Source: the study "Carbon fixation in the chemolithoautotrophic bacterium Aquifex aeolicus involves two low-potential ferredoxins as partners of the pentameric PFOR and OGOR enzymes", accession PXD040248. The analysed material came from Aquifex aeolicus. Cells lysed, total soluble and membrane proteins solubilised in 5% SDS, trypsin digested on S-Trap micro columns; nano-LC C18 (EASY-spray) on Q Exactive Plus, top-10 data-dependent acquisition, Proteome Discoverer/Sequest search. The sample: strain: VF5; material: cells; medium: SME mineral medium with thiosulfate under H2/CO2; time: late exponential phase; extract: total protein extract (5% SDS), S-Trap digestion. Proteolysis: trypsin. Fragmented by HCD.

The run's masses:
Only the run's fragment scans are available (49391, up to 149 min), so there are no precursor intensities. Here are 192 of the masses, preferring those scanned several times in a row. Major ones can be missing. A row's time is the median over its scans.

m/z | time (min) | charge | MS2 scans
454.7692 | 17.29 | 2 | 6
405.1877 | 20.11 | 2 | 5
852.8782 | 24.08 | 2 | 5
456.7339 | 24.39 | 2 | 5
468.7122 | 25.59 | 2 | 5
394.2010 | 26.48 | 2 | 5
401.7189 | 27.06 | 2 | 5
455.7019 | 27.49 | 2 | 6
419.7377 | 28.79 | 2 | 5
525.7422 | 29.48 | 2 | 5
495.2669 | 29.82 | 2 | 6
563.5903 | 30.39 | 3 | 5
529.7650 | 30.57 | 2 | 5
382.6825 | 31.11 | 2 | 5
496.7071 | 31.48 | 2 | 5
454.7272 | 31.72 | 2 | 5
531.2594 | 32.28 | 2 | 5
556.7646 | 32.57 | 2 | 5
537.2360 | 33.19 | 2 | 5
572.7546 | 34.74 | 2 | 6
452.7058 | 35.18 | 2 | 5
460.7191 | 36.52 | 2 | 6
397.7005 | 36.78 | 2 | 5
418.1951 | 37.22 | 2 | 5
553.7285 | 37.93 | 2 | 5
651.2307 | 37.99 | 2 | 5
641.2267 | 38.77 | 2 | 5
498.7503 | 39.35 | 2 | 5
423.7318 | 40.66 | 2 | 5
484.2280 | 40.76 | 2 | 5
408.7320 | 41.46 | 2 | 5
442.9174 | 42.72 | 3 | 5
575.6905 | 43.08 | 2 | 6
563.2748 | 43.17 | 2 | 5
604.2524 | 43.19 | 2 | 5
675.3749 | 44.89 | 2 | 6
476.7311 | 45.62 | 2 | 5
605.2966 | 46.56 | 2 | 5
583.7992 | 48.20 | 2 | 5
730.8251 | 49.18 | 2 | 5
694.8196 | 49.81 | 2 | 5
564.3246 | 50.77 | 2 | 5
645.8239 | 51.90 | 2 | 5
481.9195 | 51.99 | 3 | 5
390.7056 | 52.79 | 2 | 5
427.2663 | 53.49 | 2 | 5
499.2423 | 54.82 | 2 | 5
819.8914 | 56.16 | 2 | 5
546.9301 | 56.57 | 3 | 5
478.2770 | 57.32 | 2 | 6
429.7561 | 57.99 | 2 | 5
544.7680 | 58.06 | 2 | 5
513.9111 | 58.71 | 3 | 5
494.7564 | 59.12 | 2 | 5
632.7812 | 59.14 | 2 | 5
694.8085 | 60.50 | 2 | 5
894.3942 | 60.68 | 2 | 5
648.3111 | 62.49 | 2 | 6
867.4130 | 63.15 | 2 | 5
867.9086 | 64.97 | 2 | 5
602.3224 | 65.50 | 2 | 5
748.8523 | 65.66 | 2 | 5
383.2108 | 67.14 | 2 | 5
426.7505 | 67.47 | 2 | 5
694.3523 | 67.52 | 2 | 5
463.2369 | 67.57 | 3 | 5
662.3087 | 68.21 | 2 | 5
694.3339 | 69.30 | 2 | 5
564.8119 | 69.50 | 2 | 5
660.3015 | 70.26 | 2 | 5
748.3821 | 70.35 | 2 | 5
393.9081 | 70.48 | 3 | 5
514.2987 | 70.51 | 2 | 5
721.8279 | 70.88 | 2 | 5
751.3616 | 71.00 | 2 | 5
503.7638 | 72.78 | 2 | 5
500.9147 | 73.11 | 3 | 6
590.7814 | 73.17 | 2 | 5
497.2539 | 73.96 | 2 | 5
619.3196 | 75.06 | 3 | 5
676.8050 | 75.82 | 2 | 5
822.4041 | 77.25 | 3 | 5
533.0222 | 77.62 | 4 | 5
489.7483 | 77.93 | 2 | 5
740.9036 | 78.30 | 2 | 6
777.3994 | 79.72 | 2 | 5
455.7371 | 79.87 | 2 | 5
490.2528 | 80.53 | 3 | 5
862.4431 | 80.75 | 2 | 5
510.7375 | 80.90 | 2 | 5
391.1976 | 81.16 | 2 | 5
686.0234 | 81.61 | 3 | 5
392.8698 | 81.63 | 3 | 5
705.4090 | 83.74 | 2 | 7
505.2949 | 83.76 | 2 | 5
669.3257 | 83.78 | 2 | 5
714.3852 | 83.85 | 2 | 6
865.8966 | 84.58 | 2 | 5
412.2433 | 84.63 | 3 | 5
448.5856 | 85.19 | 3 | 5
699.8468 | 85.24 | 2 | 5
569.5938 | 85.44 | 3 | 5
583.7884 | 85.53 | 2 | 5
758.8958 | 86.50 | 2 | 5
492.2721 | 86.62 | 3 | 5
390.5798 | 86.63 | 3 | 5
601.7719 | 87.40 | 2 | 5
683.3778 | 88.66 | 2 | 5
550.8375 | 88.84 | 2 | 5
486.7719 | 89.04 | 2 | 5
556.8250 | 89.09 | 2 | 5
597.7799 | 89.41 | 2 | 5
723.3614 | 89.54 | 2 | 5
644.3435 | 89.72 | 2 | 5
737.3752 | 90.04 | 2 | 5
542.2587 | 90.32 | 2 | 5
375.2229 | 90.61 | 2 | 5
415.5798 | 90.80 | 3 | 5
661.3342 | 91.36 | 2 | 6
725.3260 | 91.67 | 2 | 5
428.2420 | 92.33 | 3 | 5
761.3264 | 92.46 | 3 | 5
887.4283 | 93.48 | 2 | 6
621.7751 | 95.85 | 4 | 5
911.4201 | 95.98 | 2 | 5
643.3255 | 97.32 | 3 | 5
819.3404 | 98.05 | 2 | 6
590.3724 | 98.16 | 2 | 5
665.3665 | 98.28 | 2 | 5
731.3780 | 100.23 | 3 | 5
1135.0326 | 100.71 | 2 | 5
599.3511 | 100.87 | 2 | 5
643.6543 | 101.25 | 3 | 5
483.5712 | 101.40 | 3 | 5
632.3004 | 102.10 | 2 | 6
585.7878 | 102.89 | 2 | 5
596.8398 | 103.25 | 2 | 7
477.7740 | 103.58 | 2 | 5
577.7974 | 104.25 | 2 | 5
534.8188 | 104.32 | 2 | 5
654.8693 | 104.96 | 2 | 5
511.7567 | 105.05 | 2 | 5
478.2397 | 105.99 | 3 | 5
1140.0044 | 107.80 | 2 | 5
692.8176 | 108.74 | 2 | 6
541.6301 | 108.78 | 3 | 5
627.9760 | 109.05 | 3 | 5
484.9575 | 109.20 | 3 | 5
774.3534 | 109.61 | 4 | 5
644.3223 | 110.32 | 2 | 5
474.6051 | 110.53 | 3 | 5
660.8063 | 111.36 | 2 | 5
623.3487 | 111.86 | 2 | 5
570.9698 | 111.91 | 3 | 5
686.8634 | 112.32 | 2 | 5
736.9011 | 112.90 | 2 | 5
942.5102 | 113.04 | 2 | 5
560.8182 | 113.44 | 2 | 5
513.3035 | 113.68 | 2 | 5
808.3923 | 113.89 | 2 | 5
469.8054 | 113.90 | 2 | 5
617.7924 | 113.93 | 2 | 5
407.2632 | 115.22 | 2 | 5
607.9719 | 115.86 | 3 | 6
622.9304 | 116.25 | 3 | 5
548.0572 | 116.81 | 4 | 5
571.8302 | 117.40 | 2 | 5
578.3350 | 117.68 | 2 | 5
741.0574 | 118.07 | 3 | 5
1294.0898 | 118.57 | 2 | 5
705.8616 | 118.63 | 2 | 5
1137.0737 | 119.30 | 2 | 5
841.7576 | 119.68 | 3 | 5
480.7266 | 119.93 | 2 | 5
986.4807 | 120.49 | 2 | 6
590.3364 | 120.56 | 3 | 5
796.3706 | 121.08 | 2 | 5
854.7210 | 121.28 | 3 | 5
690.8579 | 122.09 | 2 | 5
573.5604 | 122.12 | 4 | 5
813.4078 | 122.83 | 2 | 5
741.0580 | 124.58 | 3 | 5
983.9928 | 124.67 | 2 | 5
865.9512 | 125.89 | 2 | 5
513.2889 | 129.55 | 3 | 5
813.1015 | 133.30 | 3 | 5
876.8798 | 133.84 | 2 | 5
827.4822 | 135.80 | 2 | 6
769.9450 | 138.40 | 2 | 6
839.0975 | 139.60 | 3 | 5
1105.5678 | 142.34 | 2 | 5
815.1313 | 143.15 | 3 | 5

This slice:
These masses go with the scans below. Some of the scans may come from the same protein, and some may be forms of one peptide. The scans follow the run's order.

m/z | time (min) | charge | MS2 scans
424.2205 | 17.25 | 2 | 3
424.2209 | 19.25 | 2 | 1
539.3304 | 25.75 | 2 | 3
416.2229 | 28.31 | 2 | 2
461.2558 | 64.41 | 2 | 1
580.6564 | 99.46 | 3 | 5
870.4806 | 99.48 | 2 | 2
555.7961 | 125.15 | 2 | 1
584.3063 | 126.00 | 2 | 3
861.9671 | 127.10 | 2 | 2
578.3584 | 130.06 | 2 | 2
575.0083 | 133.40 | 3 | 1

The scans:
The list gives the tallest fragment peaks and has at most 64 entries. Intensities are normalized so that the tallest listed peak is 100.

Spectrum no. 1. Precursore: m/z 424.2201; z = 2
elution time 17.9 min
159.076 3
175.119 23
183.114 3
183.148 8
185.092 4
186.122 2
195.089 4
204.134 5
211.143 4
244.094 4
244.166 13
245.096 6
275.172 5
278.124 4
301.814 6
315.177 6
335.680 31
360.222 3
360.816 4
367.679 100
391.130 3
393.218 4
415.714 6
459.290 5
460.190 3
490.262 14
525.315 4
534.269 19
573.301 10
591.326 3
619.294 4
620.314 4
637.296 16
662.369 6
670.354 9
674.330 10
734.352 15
Labelled peaks: 204.134 = y2 | 275.172 = y3 | 490.262 = y5 | 637.296 = y6 | 734.352 = y7 | 367.679 = y7++ | 211.143 = b2 | 186.122 = y2-H2O | 573.301 = y6-CH4SO | 619.294 = y6-H2O | 670.354 = y7-CH4SO | 335.680 = y7-CH4SO++ | 183.148 = a2 | 415.714 = prec-NH3++ | 245.096 = internal PM[Oxidation] | 460.190 = internal PM[Oxidation]SQ
Suggested sequence: LPM[Oxidation]SQAGK - confident
Protein: Small ribosomal subunit protein bS1 (rpsA, O67462)

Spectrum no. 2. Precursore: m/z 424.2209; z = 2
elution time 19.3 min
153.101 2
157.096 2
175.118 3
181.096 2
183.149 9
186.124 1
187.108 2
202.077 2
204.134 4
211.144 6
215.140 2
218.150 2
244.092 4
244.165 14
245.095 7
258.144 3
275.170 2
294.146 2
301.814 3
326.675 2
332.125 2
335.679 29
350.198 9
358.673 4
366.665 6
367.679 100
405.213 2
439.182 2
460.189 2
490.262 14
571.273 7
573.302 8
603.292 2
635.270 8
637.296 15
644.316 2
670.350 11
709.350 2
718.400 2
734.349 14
The same precursor as scan 1. Recurring here: that scan's b2, y2, y3, y5, y6, y7 and y7++.
Labelled peaks: 204.134 = y2 | 275.170 = y3 | 490.262 = y5 | 637.296 = y6 | 734.349 = y7 | 367.679 = y7++ | 211.144 = b2 | 186.124 = y2-H2O | 187.108 = y2-NH3 | 258.144 = y3-NH3 | 573.302 = y6-CH4SO | 670.350 = y7-CH4SO | 335.679 = y7-CH4SO++ | 358.673 = y7-H2O++ | 183.149 = a2 | 245.095 = internal PM[Oxidation] | 332.125 = internal PM[Oxidation]S | 460.189 = internal PM[Oxidation]SQ
Suggested sequence: LPM[Oxidation]SQAGK - confident
Protein: Small ribosomal subunit protein bS1 (rpsA, O67462)

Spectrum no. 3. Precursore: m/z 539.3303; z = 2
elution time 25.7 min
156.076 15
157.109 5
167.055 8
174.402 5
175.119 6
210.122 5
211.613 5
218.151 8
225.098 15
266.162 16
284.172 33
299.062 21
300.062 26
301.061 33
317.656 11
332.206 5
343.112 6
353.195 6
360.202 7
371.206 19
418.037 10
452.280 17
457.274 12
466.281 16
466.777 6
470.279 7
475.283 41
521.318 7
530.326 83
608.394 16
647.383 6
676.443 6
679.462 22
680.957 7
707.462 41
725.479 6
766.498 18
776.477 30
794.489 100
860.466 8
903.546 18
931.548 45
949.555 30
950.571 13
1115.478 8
Labelled peaks: 284.172 = y2 | 371.206 = y3 | 470.279 = y4 | 608.394 = b5 | 707.462 = b6 | 794.489 = b7 | 931.548 = b8 | 466.281 = b8++ | 266.162 = y2-H2O | 353.195 = y3-H2O | 903.546 = y8-H2O | 452.280 = y8-H2O++ | 776.477 = b7-H2O | 457.274 = b8-H2O++ | 679.462 = a6 | 766.498 = a7 | 530.326 = prec-H2O++ | 225.098 = internal SH
Suggested sequence: RPQIIVSHK - confident
Protein: Small ribosomal subunit protein bS1 (rpsA, O67462)

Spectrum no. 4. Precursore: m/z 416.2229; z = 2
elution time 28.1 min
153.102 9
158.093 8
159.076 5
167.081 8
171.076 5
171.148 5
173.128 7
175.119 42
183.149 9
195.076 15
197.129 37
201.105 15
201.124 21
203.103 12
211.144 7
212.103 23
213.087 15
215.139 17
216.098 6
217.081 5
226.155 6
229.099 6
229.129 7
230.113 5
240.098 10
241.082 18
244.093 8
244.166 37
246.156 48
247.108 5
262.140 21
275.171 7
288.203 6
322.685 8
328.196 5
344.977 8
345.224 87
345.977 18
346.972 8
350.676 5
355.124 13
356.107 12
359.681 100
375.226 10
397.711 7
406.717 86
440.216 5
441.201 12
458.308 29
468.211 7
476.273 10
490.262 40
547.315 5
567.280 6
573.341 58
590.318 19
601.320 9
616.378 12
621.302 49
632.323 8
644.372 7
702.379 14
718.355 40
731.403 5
Compared with scan 1, the neutral mass is about 15.99 Da lighter. Shared peaks include scan 1's b2, y3 and y5. Shifted by that mass, divided by the ion's charge: that scan's y6 to 621.302, y7 to 718.355, y7++ to 359.681.
Labelled peaks: 275.171 = y3 | 490.262 = y5 | 621.302 = y6 | 718.355 = y7 | 359.681 = y7++ | 211.144 = b2 | 350.676 = y7-H2O++ | 183.149 = a2
Suggested sequence: LPMSQAGK - fairly confident
Protein: Small ribosomal subunit protein bS1 (rpsA, O67462)

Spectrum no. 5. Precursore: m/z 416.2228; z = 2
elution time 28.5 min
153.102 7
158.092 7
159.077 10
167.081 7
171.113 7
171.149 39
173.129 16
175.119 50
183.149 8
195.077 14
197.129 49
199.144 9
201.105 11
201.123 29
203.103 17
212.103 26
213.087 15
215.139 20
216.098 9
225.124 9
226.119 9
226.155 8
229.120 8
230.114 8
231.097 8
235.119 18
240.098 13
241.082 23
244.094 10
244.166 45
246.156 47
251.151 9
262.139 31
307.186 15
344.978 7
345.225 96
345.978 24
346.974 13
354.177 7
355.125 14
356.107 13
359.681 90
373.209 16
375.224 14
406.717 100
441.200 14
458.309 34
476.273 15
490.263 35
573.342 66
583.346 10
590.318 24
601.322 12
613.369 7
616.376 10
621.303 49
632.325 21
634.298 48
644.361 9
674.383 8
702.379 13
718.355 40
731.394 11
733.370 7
Same precursor as scan 4 and at about the same time. The peaks in common include that scan's y5, y6, y7 and y7++.
Labelled peaks: 490.263 = y5 | 621.303 = y6 | 718.355 = y7 | 359.681 = y7++ | 183.149 = a2
Suggested sequence: LPMSQAGK - tentative
Protein: Small ribosomal subunit protein bS1 (rpsA, O67462), if the peptide is right

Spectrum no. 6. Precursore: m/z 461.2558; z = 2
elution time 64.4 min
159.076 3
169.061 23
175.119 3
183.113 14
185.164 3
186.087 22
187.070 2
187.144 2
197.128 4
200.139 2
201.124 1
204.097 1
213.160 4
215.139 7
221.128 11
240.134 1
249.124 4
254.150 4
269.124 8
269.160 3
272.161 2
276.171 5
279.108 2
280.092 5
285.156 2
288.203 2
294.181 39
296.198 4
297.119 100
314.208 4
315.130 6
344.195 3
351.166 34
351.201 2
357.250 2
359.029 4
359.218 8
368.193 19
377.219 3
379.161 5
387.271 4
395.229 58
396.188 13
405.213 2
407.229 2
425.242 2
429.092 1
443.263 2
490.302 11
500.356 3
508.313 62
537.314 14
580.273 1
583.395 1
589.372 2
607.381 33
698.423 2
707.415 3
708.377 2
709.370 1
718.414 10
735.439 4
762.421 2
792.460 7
Labelled peaks: 294.181 = y2 | 395.229 = y3 | 508.313 = y4 | 607.381 = y5 | 735.439 = y6 | 792.460 = y7 | 187.070 = b2 | 315.130 = b3 | 276.171 = y2-H2O | 377.219 = y3-H2O | 490.302 = y4-H2O | 589.372 = y5-H2O | 718.414 = y6-NH3 | 359.218 = y6-H2O++ | 169.061 = b2-H2O | 297.119 = b3-H2O | 396.188 = b4-H2O | 159.076 = a2 | 185.164 = internal VL-CO | 186.087 = internal GQ | 187.144 = internal LT-CO | 197.128 = internal LT-H2O | 213.160 = internal VL | 215.139 = internal LT | 221.128 = internal TF-CO | 249.124 = internal TF | 285.156 = internal GQV | 296.198 = internal VLT-H2O | 314.208 = internal VLT
Suggested sequence: EGQVLTFK - confident
Protein: Small ribosomal subunit protein bS1 (rpsA, O67462)

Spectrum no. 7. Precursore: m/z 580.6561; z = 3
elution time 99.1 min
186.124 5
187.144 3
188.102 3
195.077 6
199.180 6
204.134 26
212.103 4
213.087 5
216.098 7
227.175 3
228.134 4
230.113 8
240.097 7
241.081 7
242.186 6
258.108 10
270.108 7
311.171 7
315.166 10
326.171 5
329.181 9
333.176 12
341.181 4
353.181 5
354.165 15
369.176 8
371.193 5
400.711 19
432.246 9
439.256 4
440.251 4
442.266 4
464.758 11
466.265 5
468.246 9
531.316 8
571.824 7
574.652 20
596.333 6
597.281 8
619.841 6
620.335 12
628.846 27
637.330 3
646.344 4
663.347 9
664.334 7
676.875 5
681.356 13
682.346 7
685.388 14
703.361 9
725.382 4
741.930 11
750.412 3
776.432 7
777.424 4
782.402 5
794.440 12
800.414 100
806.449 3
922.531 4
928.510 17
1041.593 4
Labelled peaks: 204.134 = y2 | 333.176 = y3 | 432.246 = y4 | 531.316 = y5 | 646.344 = y6 | 703.361 = y7 | 800.414 = y8 | 400.711 = y8++ | 928.510 = y9 | 464.758 = y9++ | 1041.593 = y10 | 571.824 = y11++ | 628.846 = y12++ | 685.388 = y13++ | 741.930 = y14++ | 806.449 = y15++ | 258.108 = b2 | 371.193 = b3 | 186.124 = y2-H2O | 315.166 = y3-H2O | 782.402 = y8-H2O | 619.841 = y12-H2O++ | 620.335 = y12-NH3++ | 676.875 = y13-NH3++ | 240.097 = b2-H2O | 241.081 = b2-NH3 | 353.181 = b3-H2O | 354.165 = b3-NH3 | 466.265 = b4-H2O | 681.356 = b6-H2O | 682.346 = b6-NH3 | 794.440 = b7-H2O | 922.531 = b8-H2O | 230.113 = a2 | 574.652 = prec-H2O+++ | 188.102 = internal NT-CO | 199.180 = internal LL-CO | 216.098 = internal NT | 227.175 = internal LL | 228.134 = internal LN | 242.186 = internal LK | 270.108 = internal PGD | 311.171 = internal LNT-H2O | 329.181 = internal LNT | 369.176 = internal PGDV | 442.266 = internal LLNT | 468.246 = internal PGDVV
Suggested sequence: QELLNTLKPGDVVEGK - confident
Protein: Small ribosomal subunit protein bS1 (rpsA, O67462)

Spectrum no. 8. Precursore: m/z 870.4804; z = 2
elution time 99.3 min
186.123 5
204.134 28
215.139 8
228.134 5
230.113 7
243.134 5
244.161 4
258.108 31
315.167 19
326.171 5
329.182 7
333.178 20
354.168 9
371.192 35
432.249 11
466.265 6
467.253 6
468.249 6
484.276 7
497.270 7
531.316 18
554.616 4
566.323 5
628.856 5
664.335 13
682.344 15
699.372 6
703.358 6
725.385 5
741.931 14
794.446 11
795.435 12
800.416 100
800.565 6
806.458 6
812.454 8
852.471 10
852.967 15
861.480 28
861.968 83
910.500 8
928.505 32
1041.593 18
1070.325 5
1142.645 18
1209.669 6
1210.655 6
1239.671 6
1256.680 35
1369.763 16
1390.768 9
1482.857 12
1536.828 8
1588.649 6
Same neutral mass as scan 7, at another charge and at about the same time. Shared peaks include scan 7's y5, y7, y8, y9, y10, y12++, y14++ and y15++.
Labelled peaks: 204.134 = y2 | 333.178 = y3 | 432.249 = y4 | 531.316 = y5 | 703.358 = y7 | 800.416 = y8 | 928.505 = y9 | 1041.593 = y10 | 1142.645 = y11 | 1256.680 = y12 | 628.856 = y12++ | 1369.763 = y13 | 1482.857 = y14 | 741.931 = y14++ | 806.458 = y15++ | 258.108 = b2 | 371.192 = b3 | 484.276 = b4 | 699.372 = b6 | 812.454 = b7 | 1209.669 = b11 | 1536.828 = b14 | 186.123 = y2-H2O | 315.167 = y3-H2O | 910.500 = y9-H2O | 1239.671 = y12-NH3 | 354.168 = b3-NH3 | 466.265 = b4-H2O | 467.253 = b4-NH3 | 682.344 = b6-NH3 | 794.446 = b7-H2O | 795.435 = b7-NH3 | 1390.768 = b13-NH3 | 230.113 = a2 | 861.480 = prec-H2O++ | 861.968 = prec-NH3++ | 215.139 = internal TL | 228.134 = internal LN | 243.134 = internal EL | 329.182 = internal LNT | 468.249 = internal PGDVV
Suggested sequence: QELLNTLKPGDVVEGK - confident
Protein: Small ribosomal subunit protein bS1 (rpsA, O67462)

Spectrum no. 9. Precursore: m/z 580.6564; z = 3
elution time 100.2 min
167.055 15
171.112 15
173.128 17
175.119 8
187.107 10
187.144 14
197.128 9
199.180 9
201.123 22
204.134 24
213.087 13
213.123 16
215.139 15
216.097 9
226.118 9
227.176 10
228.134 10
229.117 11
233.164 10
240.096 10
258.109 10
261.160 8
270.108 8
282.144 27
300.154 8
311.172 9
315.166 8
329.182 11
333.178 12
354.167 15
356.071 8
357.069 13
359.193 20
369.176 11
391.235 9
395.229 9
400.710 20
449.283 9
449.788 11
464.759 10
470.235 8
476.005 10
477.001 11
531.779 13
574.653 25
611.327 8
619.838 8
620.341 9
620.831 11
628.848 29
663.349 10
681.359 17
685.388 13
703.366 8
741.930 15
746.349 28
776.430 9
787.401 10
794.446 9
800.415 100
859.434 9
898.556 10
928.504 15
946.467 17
Same precursor as scan 7. Shared peaks include that scan's y7, y8, y8++, y9, y9++, y12++, y13++ and y14++.
Labelled peaks: 204.134 = y2 | 333.178 = y3 | 703.366 = y7 | 800.415 = y8 | 400.710 = y8++ | 928.504 = y9 | 464.759 = y9++ | 628.848 = y12++ | 685.388 = y13++ | 741.930 = y14++ | 258.109 = b2 | 187.107 = y2-NH3 | 315.166 = y3-H2O | 619.838 = y12-H2O++ | 240.096 = b2-H2O | 354.167 = b3-NH3 | 681.359 = b6-H2O | 794.446 = b7-H2O | 574.653 = prec-H2O+++ | 187.144 = internal TL-CO | 197.128 = internal TL-H2O | 199.180 = internal LL-CO | 201.123 = internal VE-CO | 215.139 = internal TL | 216.097 = internal NT | 227.176 = internal LL | 228.134 = internal LN | 229.117 = internal VE | 270.108 = internal PGD | 311.172 = internal LNT-H2O | 329.182 = internal LNT | 369.176 = internal PGDV | 620.341 = y12-H2O++ 13C
Suggested sequence: QELLNTLKPGDVVEGK - confident
Protein: Small ribosomal subunit protein bS1 (rpsA, O67462)

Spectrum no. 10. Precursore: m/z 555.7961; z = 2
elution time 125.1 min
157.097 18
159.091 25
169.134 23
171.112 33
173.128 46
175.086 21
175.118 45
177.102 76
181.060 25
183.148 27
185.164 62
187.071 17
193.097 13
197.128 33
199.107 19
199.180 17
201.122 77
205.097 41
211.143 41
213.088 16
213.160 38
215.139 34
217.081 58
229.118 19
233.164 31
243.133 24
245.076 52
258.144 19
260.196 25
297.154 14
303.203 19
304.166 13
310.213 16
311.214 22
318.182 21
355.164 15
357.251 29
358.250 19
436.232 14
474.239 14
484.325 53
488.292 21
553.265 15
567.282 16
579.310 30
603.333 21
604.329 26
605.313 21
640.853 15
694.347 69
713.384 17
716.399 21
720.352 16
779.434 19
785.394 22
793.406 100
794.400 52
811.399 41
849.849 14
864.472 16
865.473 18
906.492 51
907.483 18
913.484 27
Labelled peaks: 303.203 = y3 | 579.310 = y5 | 694.347 = y6 | 793.406 = y7 | 906.492 = y8 | 205.097 = b2 | 318.182 = b3 | 177.102 = a2
Suggested sequence: GFIVDFEGVK - confident
Protein: Small ribosomal subunit protein bS1 (rpsA, O67462)

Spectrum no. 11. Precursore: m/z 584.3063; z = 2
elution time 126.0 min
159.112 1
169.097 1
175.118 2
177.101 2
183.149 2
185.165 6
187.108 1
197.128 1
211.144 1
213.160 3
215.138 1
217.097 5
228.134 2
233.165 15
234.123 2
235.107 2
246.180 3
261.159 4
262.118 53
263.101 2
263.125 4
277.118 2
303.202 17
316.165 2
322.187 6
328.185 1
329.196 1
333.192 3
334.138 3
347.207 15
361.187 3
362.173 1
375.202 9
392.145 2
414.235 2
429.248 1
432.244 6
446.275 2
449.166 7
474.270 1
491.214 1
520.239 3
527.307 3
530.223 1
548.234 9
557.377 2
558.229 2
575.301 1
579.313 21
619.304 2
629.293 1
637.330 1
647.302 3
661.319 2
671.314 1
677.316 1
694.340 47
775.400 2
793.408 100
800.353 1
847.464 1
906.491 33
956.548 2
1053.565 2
Compared with scan 10, the neutral mass is about 57.02 Da heavier. Shared peaks include scan 10's y3, y5, y6, y7 and y8. Moved by the same mass: scan 10's b2 to 262.118 (b3 here), b3 to 375.202 (b4 here).
Labelled peaks: 246.180 = y2 | 303.202 = y3 | 432.244 = y4 | 579.313 = y5 | 694.340 = y6 | 793.408 = y7 | 906.491 = y8 | 1053.565 = y9 | 262.118 = b3 | 375.202 = b4 | 474.270 = b5 | 414.235 = y4-H2O | 677.316 = y6-NH3 | 775.400 = y7-H2O | 234.123 = a3 | 347.207 = a4 | 446.275 = a5 | 575.301 = prec-H2O++ | 185.165 = internal IV-CO | 213.160 = internal IV | 233.165 = internal FI-CO | 235.107 = internal DF-CO | 261.159 = internal FI | 263.101 = internal DF | 277.118 = internal FE | 328.185 = internal IVD | 334.138 = internal FEG | 362.173 = internal VDF | 392.145 = internal DFE | 449.166 = internal DFEG | 491.214 = internal VDFE
Suggested sequence: GGFIVDFEGVK - confident
Protein: Small ribosomal subunit protein bS1 (rpsA, O67462)

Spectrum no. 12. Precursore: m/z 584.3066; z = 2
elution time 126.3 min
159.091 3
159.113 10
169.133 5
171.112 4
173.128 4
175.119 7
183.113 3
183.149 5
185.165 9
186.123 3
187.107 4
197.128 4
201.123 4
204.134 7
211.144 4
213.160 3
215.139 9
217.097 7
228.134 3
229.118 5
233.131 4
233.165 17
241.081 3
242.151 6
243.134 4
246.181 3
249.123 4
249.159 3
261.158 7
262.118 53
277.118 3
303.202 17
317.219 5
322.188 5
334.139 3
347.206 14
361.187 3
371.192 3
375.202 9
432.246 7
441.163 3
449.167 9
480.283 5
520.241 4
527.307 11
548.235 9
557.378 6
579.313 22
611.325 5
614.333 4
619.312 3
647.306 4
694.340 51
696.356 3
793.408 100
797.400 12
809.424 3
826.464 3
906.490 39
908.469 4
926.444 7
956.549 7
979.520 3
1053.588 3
Same precursor as scan 11 and at about the same time. The peaks in common include that scan's b4, y2, y3, y4, y5, y6, y7 and y8.
Labelled peaks: 246.181 = y2 | 303.202 = y3 | 432.246 = y4 | 579.313 = y5 | 694.340 = y6 | 793.408 = y7 | 906.490 = y8 | 262.118 = b3 | 375.202 = b4 | 347.206 = a4 | 185.165 = internal IV-CO | 213.160 = internal IV | 233.165 = internal FI-CO | 249.123 = internal FE-CO | 261.158 = internal FI | 277.118 = internal FE | 334.139 = internal FEG | 449.167 = internal DFEG
Suggested sequence: GGFIVDFEGVK - confident
Protein: Small ribosomal subunit protein bS1 (rpsA, O67462)

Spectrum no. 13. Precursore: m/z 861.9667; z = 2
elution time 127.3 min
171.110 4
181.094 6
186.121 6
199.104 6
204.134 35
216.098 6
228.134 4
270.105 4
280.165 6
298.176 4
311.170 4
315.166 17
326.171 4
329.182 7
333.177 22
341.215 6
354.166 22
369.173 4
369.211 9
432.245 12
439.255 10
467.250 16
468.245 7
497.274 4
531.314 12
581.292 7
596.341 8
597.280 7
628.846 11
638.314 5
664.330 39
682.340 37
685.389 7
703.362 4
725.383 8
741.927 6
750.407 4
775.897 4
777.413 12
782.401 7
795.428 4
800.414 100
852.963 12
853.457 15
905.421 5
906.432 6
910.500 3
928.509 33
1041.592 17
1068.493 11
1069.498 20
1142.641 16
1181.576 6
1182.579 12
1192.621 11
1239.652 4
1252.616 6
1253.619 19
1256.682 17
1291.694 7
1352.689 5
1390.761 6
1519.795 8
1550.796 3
Relative to scan 8, the neutral mass is about 17.03 Da lighter. Shared peaks include scan 8's y7, y8, y9, y10, y11, y12, y12++ and y14++. Shifted by that mass: that scan's b3 to 354.166, b4 to 467.250, b6 to 682.340, b7 to 795.428, b11 to 1192.621.
Labelled peaks: 204.134 = y2 | 333.177 = y3 | 432.245 = y4 | 531.314 = y5 | 703.362 = y7 | 800.414 = y8 | 928.509 = y9 | 1041.592 = y10 | 1142.641 = y11 | 1256.682 = y12 | 628.846 = y12++ | 685.389 = y13++ | 741.927 = y14++ | 354.166 = b3 | 467.250 = b4 | 581.292 = b5 | 682.340 = b6 | 795.428 = b7 | 1192.621 = b11 | 1291.694 = b12 | 1390.761 = b13 | 1519.795 = b14 | 315.166 = y3-H2O | 782.401 = y8-H2O | 910.500 = y9-H2O | 1239.652 = y12-NH3 | 664.330 = b6-H2O | 777.413 = b7-H2O | 326.171 = a3 | 439.255 = a4 | 852.963 = prec-H2O++ | 853.457 = prec-NH3++ | 216.098 = internal NT | 228.134 = internal LN | 311.170 = internal LNT-H2O | 329.182 = internal LNT | 468.245 = internal PGDVV
Suggested sequence: [Gln->pyro-Glu]-QELLNTLKPGDVVEGK - confident
Protein: Small ribosomal subunit protein bS1 (rpsA, O67462)

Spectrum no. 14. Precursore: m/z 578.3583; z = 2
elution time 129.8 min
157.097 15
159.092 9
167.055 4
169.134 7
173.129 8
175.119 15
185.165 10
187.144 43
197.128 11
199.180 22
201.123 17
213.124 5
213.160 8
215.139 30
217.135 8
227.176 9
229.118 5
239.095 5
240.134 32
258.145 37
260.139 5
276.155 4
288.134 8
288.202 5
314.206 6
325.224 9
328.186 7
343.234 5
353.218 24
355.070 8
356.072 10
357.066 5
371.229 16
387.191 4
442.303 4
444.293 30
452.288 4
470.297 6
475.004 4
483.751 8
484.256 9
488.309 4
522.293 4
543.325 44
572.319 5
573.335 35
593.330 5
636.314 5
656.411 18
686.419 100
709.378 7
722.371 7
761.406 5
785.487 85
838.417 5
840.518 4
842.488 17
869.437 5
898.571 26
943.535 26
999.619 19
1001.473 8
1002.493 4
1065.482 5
Labelled peaks: 175.119 = y1 | 288.202 = y2 | 444.293 = y4 | 573.335 = y5 | 686.419 = y6 | 785.487 = y7 | 898.571 = y8 | 999.619 = y9 | 157.097 = b2 | 258.145 = b3 | 371.229 = b4 | 470.297 = b5 | 240.134 = b3-H2O | 353.218 = b4-H2O | 452.288 = b5-H2O | 343.234 = a4 | 442.303 = a5 | 173.129 = internal VT-CO | 185.165 = internal LV-CO | 201.123 = internal VT | 213.160 = internal LV | 314.206 = internal VTL
Suggested sequence: GVTLVIEGVLR - confident
Protein: Small ribosomal subunit protein bS1 (rpsA, O67462)
Apparently also in the isolation window: TLTWLPSLAR (2+), giving 215.139 = b2 | 543.325 = y5 | 656.411 = y6 | 842.488 = y7 | 943.535 = y8

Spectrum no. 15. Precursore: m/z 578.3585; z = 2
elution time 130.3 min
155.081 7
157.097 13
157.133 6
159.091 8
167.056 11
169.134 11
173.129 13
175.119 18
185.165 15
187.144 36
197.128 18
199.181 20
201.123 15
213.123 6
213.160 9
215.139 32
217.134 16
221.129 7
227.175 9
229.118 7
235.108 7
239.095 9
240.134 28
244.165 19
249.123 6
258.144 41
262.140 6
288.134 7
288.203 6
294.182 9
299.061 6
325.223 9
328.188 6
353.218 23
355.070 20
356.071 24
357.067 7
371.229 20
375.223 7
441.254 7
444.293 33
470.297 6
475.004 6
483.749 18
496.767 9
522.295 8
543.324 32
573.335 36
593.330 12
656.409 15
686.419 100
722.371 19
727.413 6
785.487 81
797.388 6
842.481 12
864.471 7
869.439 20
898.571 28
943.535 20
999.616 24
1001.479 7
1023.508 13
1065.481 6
The same precursor as scan 14 and at about the same time. Shared peaks include scan 14's y1, y2, y4, y5, y6, y7, y8 and y9.
Labelled peaks: 175.119 = y1 | 288.203 = y2 | 444.293 = y4 | 573.335 = y5 | 686.419 = y6 | 785.487 = y7 | 898.571 = y8 | 999.616 = y9 | 157.097 = b2 | 258.144 = b3 | 371.229 = b4 | 470.297 = b5 | 240.134 = b3-H2O | 353.218 = b4-H2O | 173.129 = internal VT-CO | 185.165 = internal LV-CO | 187.144 = internal TL-CO | 197.128 = internal TL-H2O | 201.123 = internal VT | 213.160 = internal LV | 215.139 = internal TL
Suggested sequence: GVTLVIEGVLR - confident
Protein: Small ribosomal subunit protein bS1 (rpsA, O67462)

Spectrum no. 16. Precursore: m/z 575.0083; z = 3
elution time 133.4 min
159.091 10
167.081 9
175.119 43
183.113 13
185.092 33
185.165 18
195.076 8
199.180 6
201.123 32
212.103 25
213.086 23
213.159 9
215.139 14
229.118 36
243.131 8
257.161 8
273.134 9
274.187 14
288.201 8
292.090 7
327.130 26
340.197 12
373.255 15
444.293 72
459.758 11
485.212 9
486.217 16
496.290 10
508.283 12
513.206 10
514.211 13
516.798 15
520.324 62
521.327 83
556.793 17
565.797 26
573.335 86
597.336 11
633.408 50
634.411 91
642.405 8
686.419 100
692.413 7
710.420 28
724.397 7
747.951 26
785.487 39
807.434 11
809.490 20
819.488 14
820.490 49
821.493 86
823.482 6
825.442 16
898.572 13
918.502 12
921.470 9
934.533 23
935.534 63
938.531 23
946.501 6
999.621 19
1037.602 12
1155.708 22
Relative to scan 15, this peptide measures about 567.30 Da heavier. Shared peaks include that scan's y1, y2, y4, y5, y6, y7, y8 and y9. Shifted by that mass: scan 15's b2 to 724.397 (b7 here), b3 to 825.442 (b8 here), b4 to 938.531 (b9 here), b5 to 1037.602 (b10 here).
Labelled peaks: 175.119 = y1 | 288.201 = y2 | 444.293 = y4 | 573.335 = y5 | 686.419 = y6 | 785.487 = y7 | 898.572 = y8 | 999.621 = y9 | 1155.708 = y11 | 642.405 = y12++ | 747.951 = y14++ | 229.118 = b2 | 724.397 = b7 | 825.442 = b8 | 938.531 = b9 | 1037.602 = b10 | 807.434 = b8-H2O | 201.123 = a2 | 327.130 = internal DPN | 340.197 = internal PNK | 496.290 = internal PNKGV | 597.336 = internal PNKGVT
Suggested sequence: IDPNKGVTLVIEGVLR - confident
Protein: Small ribosomal subunit protein bS1 (rpsA, O67462)

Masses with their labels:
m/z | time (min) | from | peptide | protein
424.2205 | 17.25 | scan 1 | LPM[Oxidation]SQAGK | rpsA
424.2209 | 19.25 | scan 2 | LPM[Oxidation]SQAGK | rpsA
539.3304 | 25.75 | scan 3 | RPQIIVSHK | rpsA
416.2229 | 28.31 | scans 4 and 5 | LPMSQAGK | rpsA
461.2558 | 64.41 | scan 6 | EGQVLTFK | rpsA
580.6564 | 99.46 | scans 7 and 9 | QELLNTLKPGDVVEGK | rpsA
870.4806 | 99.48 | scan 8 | QELLNTLKPGDVVEGK | rpsA
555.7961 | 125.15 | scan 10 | GFIVDFEGVK | rpsA
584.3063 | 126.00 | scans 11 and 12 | GGFIVDFEGVK | rpsA
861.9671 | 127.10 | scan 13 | [Gln->pyro-Glu]-QELLNTLKPGDVVEGK | rpsA
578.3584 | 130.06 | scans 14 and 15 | GVTLVIEGVLR | rpsA
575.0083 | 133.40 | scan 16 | IDPNKGVTLVIEGVLR | rpsA

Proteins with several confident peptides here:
- Scans 1, 2, 3, 4, 6, 7, 8, 9, 10, 11, 12, 13, 14, 15 and 16: 8 peptides of Small ribosomal subunit protein bS1 (rpsA, O67462). These scans cover residues 112-122, 125-132, 136-143, 153-161, 173-188 and 192-207 of its 535 residues. Scan 5 may belong here too.